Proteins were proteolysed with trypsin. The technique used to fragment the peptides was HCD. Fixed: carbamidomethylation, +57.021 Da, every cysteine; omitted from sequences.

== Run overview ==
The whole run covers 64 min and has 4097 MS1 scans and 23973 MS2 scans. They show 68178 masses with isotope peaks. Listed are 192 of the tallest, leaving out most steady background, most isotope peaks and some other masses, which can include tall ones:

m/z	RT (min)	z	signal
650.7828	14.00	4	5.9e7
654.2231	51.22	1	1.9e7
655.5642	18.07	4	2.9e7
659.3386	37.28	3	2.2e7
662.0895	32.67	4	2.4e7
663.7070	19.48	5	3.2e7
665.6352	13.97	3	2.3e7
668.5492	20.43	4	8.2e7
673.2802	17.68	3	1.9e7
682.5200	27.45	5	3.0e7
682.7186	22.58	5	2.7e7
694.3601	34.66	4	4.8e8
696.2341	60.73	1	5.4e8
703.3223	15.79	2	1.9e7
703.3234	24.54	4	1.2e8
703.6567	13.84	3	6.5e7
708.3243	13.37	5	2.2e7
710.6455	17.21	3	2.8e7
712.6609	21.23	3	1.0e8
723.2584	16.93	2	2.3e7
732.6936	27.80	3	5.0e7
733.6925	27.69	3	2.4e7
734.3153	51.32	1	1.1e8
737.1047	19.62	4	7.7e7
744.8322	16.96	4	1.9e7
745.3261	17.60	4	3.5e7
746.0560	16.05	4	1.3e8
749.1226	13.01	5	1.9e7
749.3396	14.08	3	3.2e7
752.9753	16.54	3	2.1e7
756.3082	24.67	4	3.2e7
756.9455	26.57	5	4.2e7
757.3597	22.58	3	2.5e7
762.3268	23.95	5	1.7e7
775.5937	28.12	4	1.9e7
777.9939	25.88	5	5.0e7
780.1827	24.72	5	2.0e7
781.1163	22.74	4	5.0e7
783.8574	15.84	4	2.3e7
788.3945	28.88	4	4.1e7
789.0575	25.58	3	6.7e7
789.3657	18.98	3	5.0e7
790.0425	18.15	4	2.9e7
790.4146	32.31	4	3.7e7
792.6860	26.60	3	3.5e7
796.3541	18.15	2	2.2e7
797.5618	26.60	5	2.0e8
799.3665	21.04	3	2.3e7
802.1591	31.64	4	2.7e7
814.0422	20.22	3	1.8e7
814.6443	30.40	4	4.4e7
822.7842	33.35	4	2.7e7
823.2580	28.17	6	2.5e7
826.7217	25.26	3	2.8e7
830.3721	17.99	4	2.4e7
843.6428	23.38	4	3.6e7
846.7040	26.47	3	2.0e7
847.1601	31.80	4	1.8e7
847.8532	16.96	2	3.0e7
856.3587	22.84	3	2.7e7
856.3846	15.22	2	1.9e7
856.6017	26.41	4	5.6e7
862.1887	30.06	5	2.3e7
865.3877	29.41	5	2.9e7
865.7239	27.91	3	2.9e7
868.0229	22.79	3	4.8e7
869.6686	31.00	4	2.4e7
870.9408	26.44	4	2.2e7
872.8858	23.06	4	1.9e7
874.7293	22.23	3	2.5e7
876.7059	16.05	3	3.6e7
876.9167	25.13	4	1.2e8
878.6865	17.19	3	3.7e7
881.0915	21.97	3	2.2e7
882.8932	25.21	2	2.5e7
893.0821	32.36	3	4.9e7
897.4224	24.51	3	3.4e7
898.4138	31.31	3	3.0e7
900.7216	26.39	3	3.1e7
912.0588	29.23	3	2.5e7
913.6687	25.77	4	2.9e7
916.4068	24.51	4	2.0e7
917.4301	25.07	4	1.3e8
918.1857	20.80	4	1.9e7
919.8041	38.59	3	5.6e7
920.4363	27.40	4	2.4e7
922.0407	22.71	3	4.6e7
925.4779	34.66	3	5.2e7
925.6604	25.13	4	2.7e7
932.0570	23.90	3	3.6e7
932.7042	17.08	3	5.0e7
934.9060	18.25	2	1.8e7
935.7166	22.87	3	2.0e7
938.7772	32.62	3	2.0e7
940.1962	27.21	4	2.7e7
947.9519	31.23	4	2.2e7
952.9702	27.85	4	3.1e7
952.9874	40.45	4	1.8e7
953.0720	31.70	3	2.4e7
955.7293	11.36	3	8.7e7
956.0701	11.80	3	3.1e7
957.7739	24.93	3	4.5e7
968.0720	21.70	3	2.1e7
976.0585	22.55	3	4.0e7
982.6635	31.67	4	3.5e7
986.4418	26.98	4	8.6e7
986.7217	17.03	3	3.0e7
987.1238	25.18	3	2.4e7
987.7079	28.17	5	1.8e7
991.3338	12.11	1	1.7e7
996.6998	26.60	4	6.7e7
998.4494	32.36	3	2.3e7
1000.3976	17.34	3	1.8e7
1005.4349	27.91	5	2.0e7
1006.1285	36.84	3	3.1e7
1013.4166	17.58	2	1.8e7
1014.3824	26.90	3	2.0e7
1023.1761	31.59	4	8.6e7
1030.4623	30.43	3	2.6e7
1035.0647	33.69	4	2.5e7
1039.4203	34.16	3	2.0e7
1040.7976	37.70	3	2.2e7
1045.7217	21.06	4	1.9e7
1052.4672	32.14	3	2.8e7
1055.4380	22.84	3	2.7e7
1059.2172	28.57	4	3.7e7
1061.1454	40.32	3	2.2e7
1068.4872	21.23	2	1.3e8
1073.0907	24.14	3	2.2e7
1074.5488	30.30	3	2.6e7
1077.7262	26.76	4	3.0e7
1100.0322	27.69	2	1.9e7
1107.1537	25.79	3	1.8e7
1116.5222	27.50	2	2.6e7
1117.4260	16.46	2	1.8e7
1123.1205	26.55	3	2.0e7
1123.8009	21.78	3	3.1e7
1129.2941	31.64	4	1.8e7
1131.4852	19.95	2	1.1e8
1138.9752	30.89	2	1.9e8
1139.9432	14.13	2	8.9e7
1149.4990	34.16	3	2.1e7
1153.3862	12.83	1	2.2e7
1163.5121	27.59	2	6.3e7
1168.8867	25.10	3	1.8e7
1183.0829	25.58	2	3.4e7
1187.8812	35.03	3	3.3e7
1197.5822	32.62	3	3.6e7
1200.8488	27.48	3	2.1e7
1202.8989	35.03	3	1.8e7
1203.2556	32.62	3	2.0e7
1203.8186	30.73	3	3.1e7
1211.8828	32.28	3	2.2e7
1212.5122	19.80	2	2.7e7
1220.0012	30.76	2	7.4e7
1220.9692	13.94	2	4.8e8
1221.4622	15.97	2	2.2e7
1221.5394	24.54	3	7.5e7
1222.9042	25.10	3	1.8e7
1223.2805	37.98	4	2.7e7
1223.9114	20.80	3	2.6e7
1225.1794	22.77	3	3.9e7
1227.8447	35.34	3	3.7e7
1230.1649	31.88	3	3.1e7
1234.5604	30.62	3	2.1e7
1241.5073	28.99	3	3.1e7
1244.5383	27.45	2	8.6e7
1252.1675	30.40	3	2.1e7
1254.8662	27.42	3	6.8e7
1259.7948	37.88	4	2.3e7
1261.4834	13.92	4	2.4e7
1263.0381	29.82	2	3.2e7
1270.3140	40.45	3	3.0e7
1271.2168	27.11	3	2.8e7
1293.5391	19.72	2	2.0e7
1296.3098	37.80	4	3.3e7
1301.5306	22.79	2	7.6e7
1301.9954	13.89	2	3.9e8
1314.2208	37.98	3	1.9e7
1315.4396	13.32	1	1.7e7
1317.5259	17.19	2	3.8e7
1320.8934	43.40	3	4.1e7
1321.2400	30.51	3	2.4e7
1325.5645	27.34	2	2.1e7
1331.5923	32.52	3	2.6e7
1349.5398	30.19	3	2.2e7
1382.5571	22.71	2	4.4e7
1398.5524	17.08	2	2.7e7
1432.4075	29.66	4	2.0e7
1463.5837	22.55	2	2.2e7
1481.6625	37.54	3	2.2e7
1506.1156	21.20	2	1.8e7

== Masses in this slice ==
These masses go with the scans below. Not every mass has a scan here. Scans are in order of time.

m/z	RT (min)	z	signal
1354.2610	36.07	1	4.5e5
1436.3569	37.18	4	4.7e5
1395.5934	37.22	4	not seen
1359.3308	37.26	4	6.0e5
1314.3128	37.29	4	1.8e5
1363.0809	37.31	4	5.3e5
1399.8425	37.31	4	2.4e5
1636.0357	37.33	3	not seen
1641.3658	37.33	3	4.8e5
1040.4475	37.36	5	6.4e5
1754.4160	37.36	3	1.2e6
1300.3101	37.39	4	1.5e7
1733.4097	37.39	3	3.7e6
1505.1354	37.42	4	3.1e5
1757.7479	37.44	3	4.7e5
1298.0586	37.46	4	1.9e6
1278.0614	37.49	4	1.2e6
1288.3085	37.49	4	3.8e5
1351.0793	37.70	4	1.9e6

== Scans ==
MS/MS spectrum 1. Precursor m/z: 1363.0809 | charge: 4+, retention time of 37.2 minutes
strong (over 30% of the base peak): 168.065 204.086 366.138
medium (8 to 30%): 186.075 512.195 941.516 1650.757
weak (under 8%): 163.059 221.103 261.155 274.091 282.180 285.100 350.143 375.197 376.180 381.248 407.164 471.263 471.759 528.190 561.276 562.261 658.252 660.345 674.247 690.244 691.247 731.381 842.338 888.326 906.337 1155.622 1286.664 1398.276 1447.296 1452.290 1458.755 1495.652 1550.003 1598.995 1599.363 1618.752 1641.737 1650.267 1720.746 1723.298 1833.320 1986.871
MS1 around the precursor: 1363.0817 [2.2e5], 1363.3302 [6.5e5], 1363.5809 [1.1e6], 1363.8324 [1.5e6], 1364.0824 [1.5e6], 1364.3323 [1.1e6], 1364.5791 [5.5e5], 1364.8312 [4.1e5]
Peak labels: -
Candidate peptides: none found

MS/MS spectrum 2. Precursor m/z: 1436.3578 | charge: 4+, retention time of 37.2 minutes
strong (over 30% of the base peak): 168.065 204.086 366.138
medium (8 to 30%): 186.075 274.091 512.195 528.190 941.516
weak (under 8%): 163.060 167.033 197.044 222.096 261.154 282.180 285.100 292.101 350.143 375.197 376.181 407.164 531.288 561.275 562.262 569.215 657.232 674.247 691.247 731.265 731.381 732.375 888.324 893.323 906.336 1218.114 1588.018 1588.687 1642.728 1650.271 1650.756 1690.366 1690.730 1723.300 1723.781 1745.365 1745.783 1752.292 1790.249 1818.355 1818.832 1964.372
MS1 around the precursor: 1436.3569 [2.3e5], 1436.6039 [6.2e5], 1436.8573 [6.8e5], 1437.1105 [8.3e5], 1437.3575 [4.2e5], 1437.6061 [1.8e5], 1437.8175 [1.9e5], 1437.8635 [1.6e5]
Peak labels: -
Candidate peptides: no confident match

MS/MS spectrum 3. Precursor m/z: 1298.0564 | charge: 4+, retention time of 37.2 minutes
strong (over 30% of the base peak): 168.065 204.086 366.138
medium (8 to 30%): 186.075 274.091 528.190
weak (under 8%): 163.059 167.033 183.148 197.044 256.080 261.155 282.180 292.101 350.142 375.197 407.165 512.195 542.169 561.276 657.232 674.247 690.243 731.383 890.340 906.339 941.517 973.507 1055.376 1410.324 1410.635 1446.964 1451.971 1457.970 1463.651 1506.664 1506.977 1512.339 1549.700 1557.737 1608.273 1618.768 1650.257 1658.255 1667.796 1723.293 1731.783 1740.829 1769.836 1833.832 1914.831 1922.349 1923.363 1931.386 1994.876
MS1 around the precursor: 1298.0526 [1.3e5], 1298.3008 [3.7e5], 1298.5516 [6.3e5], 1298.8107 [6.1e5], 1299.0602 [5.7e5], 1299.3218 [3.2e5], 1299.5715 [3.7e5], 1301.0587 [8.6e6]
Peak labels: [(204.086, "ox HexNAc"), (366.138, "ox HexHexNAc"), (168.065, "ox HexNAc-2H2O"), (186.075, "ox HexNAc-H2O"), (528.190, "ox Hex2HexNAc"), (941.517, "y9"), (512.195, "ox HexHexNAcFuc"), (906.339, "b7"), (1650.257, "Y1²⁺"), (561.276, "y5"), (282.180, "int PIA"), (1723.293, "Y1+Fuc²⁺"), (375.197, "y4"), (261.155, "y3"), (1994.876, "Y5²⁺"), (731.383, "y7")]
Candidate peptides:
1. M[Oxidation]HYDQSQPPYYNVTAMNVPIAVWNGGK carrying about 2093 Da of N-glycan of unsettled composition [0.90]

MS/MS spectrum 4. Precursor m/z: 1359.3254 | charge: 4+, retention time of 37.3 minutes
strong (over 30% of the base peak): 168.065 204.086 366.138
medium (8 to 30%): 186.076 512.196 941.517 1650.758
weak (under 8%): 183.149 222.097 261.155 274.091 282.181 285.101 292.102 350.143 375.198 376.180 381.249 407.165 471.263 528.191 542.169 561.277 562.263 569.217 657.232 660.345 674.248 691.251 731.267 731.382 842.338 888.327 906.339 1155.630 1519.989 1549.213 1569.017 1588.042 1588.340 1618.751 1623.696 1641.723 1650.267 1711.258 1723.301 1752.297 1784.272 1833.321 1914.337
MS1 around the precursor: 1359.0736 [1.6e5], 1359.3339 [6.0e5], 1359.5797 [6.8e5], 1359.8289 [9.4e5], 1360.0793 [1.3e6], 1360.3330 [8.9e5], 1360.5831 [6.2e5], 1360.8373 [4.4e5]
Peak labels: -
Candidate peptides: no confident match

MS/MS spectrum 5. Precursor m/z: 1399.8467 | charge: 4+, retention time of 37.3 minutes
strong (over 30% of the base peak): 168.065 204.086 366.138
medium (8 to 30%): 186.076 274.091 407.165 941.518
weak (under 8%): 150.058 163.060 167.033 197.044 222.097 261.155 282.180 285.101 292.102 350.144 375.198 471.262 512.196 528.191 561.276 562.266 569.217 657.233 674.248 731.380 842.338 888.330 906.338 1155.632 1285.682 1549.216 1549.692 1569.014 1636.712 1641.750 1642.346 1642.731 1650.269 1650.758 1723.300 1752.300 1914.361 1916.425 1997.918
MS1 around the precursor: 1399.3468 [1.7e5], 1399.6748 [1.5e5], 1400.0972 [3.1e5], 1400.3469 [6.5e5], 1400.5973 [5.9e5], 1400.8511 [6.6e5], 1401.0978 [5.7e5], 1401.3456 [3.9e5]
Peak labels: [(204.086, "ox HexNAc"), (366.138, "ox HexHexNAc"), (168.065, "ox HexNAc-2H2O"), (186.076, "ox HexNAc-H2O"), (941.518, "y9"), (528.191, "ox Hex2HexNAc"), (512.196, "ox HexHexNAcFuc"), (1650.758, "Y1²⁺ M+1"), (906.338, "b7"), (561.276, "y5"), (1650.269, "Y1²⁺"), (471.262, "y9²⁺"), (731.380, "y7"), (1723.300, "Y1+Fuc²⁺"), (375.198, "y4"), (888.330, "b7-H2O"), (261.155, "y3"), (285.101, "b2"), (842.338, "b7-CH4SO"), (282.180, "int PIA")]
Candidate peptides:
1. M[Oxidation]HYDQSQPPYYNVTAMNVPIAVWNGGK carrying about 2499 Da of N-glycan of unsettled composition, taking the precursor as the M+1 isotope peak [0.90]

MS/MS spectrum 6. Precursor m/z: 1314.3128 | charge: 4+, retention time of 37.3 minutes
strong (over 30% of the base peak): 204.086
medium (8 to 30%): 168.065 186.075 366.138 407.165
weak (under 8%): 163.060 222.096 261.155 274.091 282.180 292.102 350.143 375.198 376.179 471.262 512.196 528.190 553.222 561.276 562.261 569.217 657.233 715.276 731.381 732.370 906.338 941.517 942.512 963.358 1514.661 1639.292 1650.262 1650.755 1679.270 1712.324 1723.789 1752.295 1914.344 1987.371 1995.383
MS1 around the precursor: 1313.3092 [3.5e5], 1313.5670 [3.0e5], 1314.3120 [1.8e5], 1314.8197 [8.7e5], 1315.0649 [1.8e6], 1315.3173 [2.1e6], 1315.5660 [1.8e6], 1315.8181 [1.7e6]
Peak labels: -
Candidate peptides: none found

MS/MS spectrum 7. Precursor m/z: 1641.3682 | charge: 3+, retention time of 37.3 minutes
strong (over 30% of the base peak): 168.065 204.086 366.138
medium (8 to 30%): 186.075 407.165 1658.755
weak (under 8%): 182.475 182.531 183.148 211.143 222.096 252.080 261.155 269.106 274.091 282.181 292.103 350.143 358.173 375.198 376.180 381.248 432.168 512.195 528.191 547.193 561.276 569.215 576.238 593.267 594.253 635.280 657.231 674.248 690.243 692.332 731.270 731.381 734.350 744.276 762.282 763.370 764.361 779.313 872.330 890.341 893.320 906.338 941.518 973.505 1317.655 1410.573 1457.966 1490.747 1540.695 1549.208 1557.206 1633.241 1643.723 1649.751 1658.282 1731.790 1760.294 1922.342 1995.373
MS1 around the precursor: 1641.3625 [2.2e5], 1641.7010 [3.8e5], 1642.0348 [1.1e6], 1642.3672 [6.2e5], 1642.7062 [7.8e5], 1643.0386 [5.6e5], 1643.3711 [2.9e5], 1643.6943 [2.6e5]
Peak labels: -
Candidate peptides: none found

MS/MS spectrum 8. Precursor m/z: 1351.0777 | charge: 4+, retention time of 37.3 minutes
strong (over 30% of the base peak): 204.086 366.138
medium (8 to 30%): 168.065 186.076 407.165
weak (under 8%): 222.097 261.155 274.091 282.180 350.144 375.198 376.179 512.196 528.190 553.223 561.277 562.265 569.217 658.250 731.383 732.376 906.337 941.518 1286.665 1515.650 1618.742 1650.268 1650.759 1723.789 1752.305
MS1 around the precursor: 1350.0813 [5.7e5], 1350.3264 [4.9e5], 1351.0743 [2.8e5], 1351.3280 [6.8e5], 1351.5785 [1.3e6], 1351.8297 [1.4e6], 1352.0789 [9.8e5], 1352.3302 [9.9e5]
Peak labels: -
Candidate peptides: no confident match

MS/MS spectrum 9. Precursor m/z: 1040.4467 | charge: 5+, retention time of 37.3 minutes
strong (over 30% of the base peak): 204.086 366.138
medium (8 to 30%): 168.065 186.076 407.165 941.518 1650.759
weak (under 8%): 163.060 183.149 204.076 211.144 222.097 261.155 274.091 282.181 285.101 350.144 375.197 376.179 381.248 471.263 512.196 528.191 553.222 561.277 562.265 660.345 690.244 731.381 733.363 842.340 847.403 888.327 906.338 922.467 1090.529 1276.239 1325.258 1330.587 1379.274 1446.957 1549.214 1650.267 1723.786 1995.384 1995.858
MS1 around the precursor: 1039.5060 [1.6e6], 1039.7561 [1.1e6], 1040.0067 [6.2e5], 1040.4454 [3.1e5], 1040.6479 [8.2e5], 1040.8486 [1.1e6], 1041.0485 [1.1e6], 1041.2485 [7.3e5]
Peak labels: [(204.086, "ox HexNAc"), (366.138, "ox HexHexNAc"), (168.065, "ox HexNAc-2H2O"), (186.076, "ox HexNAc-H2O"), (941.518, "y9"), (1650.759, "Y1²⁺ M+1"), (906.338, "b7"), (512.196, "ox HexHexNAcFuc"), (528.191, "ox Hex2HexNAc"), (1650.267, "Y1²⁺"), (471.263, "y9²⁺"), (561.277, "y5"), (731.381, "y7"), (888.327, "b7-H2O"), (375.197, "y4"), (660.345, "y6"), (1276.239, "Y4³⁺"), (183.149, "int PI-CO"), (261.155, "y3"), (282.181, "int PIA"), (842.340, "b7-CH4SO"), (285.101, "b2"), (381.248, "int VPIA"), (211.144, "int PI")]
Candidate peptides:
1. M[Oxidation]HYDQSQPPYYNVTAMNVPIAVWNGGK plus an N-glycan near 2102 Da; its composition is open [0.90]

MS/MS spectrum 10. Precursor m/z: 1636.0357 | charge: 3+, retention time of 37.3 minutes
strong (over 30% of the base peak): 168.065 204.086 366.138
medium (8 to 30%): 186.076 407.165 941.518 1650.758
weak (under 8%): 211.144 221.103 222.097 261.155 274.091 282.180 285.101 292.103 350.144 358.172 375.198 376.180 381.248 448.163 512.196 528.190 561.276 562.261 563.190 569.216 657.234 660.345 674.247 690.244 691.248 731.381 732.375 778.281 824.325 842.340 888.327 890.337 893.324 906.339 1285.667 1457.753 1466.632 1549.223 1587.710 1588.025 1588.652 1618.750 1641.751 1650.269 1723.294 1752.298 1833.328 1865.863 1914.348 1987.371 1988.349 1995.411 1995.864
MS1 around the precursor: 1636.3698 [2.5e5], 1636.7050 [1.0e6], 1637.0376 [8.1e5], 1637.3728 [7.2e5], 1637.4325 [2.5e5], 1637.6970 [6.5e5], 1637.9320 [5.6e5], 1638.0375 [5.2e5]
Peak labels: [(204.086, "ox HexNAc"), (366.138, "ox HexHexNAc"), (168.065, "ox HexNAc-2H2O"), (186.076, "ox HexNAc-H2O"), (1650.758, "Y1²⁺ M+1"), (941.518, "y9"), (1650.269, "Y1²⁺"), (906.339, "b7"), (528.190, "ox Hex2HexNAc"), (561.276, "y5"), (512.196, "ox HexHexNAcFuc"), (1723.294, "Y1+Fuc²⁺"), (261.155, "y3"), (888.327, "b7-H2O"), (282.180, "int PIA"), (375.198, "y4"), (285.101, "b2"), (842.340, "b7-CH4SO"), (691.248, "b5"), (731.381, "y7"), (660.345, "y6"), (563.190, "b4"), (221.103, "b2-CH4SO"), (1457.753, "y14"), (448.163, "b3"), (381.248, "int VPIA"), (1285.667, "y12"), (778.281, "b6"), (358.172, "y4-NH3"), (211.144, "int PI")]
Candidate peptides:
1. M[Oxidation]HYDQSQPPYYNVTAMNVPIAVWNGGK plus an N-glycan near 1810 Da; its composition is open [0.90]

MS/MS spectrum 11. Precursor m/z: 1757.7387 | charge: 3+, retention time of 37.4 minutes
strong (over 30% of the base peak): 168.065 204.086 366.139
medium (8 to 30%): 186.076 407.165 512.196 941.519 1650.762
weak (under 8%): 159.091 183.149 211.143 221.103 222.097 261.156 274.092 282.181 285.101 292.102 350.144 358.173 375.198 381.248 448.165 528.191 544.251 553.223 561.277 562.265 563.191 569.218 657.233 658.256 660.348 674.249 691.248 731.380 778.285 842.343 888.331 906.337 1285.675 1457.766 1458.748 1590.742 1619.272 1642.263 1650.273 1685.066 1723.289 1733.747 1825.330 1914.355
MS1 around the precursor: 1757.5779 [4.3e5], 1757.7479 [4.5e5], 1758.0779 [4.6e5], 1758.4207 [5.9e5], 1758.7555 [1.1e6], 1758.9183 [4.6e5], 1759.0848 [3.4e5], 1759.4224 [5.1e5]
Peak labels: [(204.086, "ox HexNAc"), (366.139, "ox HexHexNAc"), (168.065, "ox HexNAc-2H2O"), (186.076, "ox HexNAc-H2O"), (512.196, "ox HexHexNAcFuc"), (941.519, "y9"), (1650.762, "Y1²⁺ M+1"), (906.337, "b7"), (561.277, "y5"), (528.191, "ox Hex2HexNAc"), (1650.273, "Y1²⁺"), (285.101, "b2"), (731.380, "y7"), (261.156, "y3"), (660.348, "y6"), (375.198, "y4"), (282.181, "int PIA"), (381.248, "int VPIA"), (1723.289, "Y1+Fuc²⁺"), (221.103, "b2-CH4SO"), (358.173, "y4-NH3"), (842.343, "b7-CH4SO"), (888.331, "b7-H2O"), (544.251, "y5-NH3"), (448.165, "b3"), (563.191, "b4"), (1457.766, "y14"), (778.285, "b6"), (1285.675, "y12"), (691.248, "b5"), (183.149, "int PI-CO"), (211.143, "int PI"), (159.091, "imm(W)")]
Candidate peptides:
1. M[Oxidation]HYDQSQPPYYNVTAMNVPIAVWNGGK with an N-glycan of about 2175 Da, composition not settled [0.90]

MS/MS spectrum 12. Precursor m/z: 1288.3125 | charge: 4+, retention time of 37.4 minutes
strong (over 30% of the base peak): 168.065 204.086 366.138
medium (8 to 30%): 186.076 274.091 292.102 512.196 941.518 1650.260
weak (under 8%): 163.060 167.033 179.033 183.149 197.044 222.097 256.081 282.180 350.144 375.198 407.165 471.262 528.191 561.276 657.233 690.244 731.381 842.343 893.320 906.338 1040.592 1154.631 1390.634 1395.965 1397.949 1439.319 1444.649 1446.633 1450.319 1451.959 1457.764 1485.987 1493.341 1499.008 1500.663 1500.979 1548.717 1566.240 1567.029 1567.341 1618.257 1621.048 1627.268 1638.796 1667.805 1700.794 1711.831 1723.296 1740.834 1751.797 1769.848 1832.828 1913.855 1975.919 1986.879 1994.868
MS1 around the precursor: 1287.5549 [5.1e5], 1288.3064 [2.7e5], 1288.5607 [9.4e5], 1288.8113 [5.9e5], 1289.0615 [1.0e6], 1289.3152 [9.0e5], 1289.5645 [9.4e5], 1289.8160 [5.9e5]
Peak labels: [(204.086, "ox HexNAc"), (366.138, "ox HexHexNAc"), (168.065, "ox HexNAc-2H2O"), (186.076, "ox HexNAc-H2O"), (941.518, "y9"), (512.196, "ox HexHexNAcFuc"), (1650.260, "Y1²⁺"), (528.191, "ox Hex2HexNAc"), (1723.296, "Y1+Fuc²⁺"), (906.338, "b7"), (561.276, "y5"), (731.381, "y7"), (1913.855, "Y4²⁺"), (471.262, "y9²⁺"), (1994.868, "Y5²⁺"), (1548.717, "Y0²⁺"), (1457.764, "y14"), (375.198, "y4"), (1832.828, "Y3²⁺"), (282.180, "int PIA"), (1154.631, "y11"), (842.343, "b7-CH4SO"), (1751.797, "Y2²⁺"), (1040.592, "y10")]
Candidate peptides:
1. M[Oxidation]HYDQSQPPYYNVTAMNVPIAVWNGGK with an N-glycan of about 2054 Da, composition not settled [0.90]

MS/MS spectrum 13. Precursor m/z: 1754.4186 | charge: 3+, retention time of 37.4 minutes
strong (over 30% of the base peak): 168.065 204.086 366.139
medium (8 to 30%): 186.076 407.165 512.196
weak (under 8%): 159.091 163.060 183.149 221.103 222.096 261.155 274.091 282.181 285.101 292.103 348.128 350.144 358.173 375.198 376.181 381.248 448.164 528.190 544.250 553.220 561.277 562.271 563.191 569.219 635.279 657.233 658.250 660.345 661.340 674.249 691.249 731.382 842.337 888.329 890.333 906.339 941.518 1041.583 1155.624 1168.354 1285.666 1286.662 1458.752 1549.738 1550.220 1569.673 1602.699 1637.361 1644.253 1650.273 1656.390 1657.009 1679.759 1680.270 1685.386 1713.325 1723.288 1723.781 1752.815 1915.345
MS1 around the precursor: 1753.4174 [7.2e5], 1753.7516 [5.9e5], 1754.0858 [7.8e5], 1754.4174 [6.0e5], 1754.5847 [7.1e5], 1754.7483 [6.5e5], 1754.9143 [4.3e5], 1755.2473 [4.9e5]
Peak labels: -
Candidate peptides: no confident match

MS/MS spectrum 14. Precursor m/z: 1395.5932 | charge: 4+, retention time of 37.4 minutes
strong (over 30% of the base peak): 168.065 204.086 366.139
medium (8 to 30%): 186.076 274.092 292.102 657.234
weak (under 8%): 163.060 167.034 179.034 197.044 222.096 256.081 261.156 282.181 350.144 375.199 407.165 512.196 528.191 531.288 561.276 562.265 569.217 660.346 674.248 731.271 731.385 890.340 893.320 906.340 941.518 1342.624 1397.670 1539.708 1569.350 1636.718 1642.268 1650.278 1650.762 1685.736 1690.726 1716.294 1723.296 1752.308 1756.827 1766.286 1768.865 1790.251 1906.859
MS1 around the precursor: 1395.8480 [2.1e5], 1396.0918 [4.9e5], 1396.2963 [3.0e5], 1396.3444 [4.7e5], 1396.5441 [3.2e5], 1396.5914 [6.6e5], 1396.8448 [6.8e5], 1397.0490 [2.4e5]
Peak labels: -
Candidate peptides: unidentified

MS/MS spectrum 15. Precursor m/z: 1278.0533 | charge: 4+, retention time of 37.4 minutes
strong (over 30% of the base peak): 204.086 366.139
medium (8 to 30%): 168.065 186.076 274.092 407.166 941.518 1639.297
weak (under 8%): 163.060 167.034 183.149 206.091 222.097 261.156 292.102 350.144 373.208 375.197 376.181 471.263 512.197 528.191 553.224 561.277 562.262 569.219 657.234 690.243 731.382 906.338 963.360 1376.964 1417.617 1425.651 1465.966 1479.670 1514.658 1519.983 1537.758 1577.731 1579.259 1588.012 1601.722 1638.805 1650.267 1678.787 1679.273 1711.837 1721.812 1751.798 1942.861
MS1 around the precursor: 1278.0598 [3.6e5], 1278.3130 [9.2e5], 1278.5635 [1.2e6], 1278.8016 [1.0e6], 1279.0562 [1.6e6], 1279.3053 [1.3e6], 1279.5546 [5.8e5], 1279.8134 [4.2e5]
Peak labels: [(204.086, "ox HexNAc"), (366.139, "ox HexHexNAc"), (168.065, "ox HexNAc-2H2O"), (186.076, "ox HexNAc-H2O"), (941.518, "y9"), (512.197, "ox HexHexNAcFuc"), (528.191, "ox Hex2HexNAc"), (561.277, "y5"), (731.382, "y7"), (261.156, "y3"), (471.263, "y9²⁺"), (906.338, "b7"), (1650.267, "Y1²⁺"), (1751.798, "Y2²⁺"), (375.197, "y4")]
Candidate peptides:
1. M[Oxidation]HYDQSQPPYYNVTAMNVPIAVWNGGK carrying about 2013 Da of N-glycan of unsettled composition [0.90]

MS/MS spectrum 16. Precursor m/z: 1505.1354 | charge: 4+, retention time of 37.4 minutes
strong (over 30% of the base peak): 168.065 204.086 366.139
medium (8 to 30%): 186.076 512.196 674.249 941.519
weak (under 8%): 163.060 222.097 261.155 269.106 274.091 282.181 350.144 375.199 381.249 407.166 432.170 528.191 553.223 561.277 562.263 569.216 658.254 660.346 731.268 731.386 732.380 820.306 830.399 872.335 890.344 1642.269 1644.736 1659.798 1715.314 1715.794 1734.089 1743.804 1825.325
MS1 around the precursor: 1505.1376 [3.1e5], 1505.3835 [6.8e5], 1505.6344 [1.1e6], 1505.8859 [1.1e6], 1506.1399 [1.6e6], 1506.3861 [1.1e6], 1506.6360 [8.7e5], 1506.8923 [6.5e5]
Peak labels: [(204.086, "ox HexNAc"), (366.139, "ox HexHexNAc"), (168.065, "ox HexNAc-2H2O"), (186.076, "ox HexNAc-H2O"), (512.196, "ox HexHexNAcFuc"), (941.519, "y9"), (528.191, "ox Hex2HexNAc"), (890.344, "b7"), (1642.269, "Y1²⁺"), (561.277, "y5"), (269.106, "b2"), (261.155, "y3"), (731.386, "y7"), (375.199, "y4"), (872.335, "b7-H2O"), (660.346, "y6"), (274.091, "ox NeuAc-H2O"), (1743.804, "Y2²⁺"), (282.181, "int PIA"), (381.249, "int VPIA"), (432.170, "b3")]
Candidate peptides:
1. MHYDQSQPPYYNVTAMNVPIAVWNGGK plus an N-glycan near 2936 Da; its composition is open, taking the precursor as the M+1 isotope peak [0.90]

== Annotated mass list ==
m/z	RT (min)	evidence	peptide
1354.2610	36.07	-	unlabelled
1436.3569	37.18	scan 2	unlabelled
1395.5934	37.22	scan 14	unlabelled
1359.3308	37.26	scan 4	unlabelled
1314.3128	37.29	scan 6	unlabelled
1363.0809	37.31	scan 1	unlabelled
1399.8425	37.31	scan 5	M[Oxidation]HYDQSQPPYYNVTAMNVPIAVWNGGK with an N-glycan of about 2499 Da, composition not settled, taking the precursor as the M+1 isotope peak
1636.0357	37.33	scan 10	M[Oxidation]HYDQSQPPYYNVTAMNVPIAVWNGGK with an N-glycan of about 1810 Da, composition not settled
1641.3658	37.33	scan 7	unlabelled
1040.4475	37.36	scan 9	M[Oxidation]HYDQSQPPYYNVTAMNVPIAVWNGGK plus an N-glycan near 2102 Da; its composition is open
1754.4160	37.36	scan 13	unlabelled
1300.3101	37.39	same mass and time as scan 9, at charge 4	M[Oxidation]HYDQSQPPYYNVTAMNVPIAVWNGGK with an N-glycan of about 2102 Da, composition not settled
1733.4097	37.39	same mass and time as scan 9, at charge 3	M[Oxidation]HYDQSQPPYYNVTAMNVPIAVWNGGK with an N-glycan of about 2102 Da, composition not settled
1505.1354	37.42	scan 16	MHYDQSQPPYYNVTAMNVPIAVWNGGK carrying about 2936 Da of N-glycan of unsettled composition, taking the precursor as the M+1 isotope peak
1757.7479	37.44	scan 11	M[Oxidation]HYDQSQPPYYNVTAMNVPIAVWNGGK plus an N-glycan near 2175 Da; its composition is open
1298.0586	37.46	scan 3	M[Oxidation]HYDQSQPPYYNVTAMNVPIAVWNGGK with an N-glycan of about 2093 Da, composition not settled
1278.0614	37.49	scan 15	M[Oxidation]HYDQSQPPYYNVTAMNVPIAVWNGGK with an N-glycan of about 2013 Da, composition not settled
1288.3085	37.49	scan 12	M[Oxidation]HYDQSQPPYYNVTAMNVPIAVWNGGK plus an N-glycan near 2054 Da; its composition is open
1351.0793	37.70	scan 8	unlabelled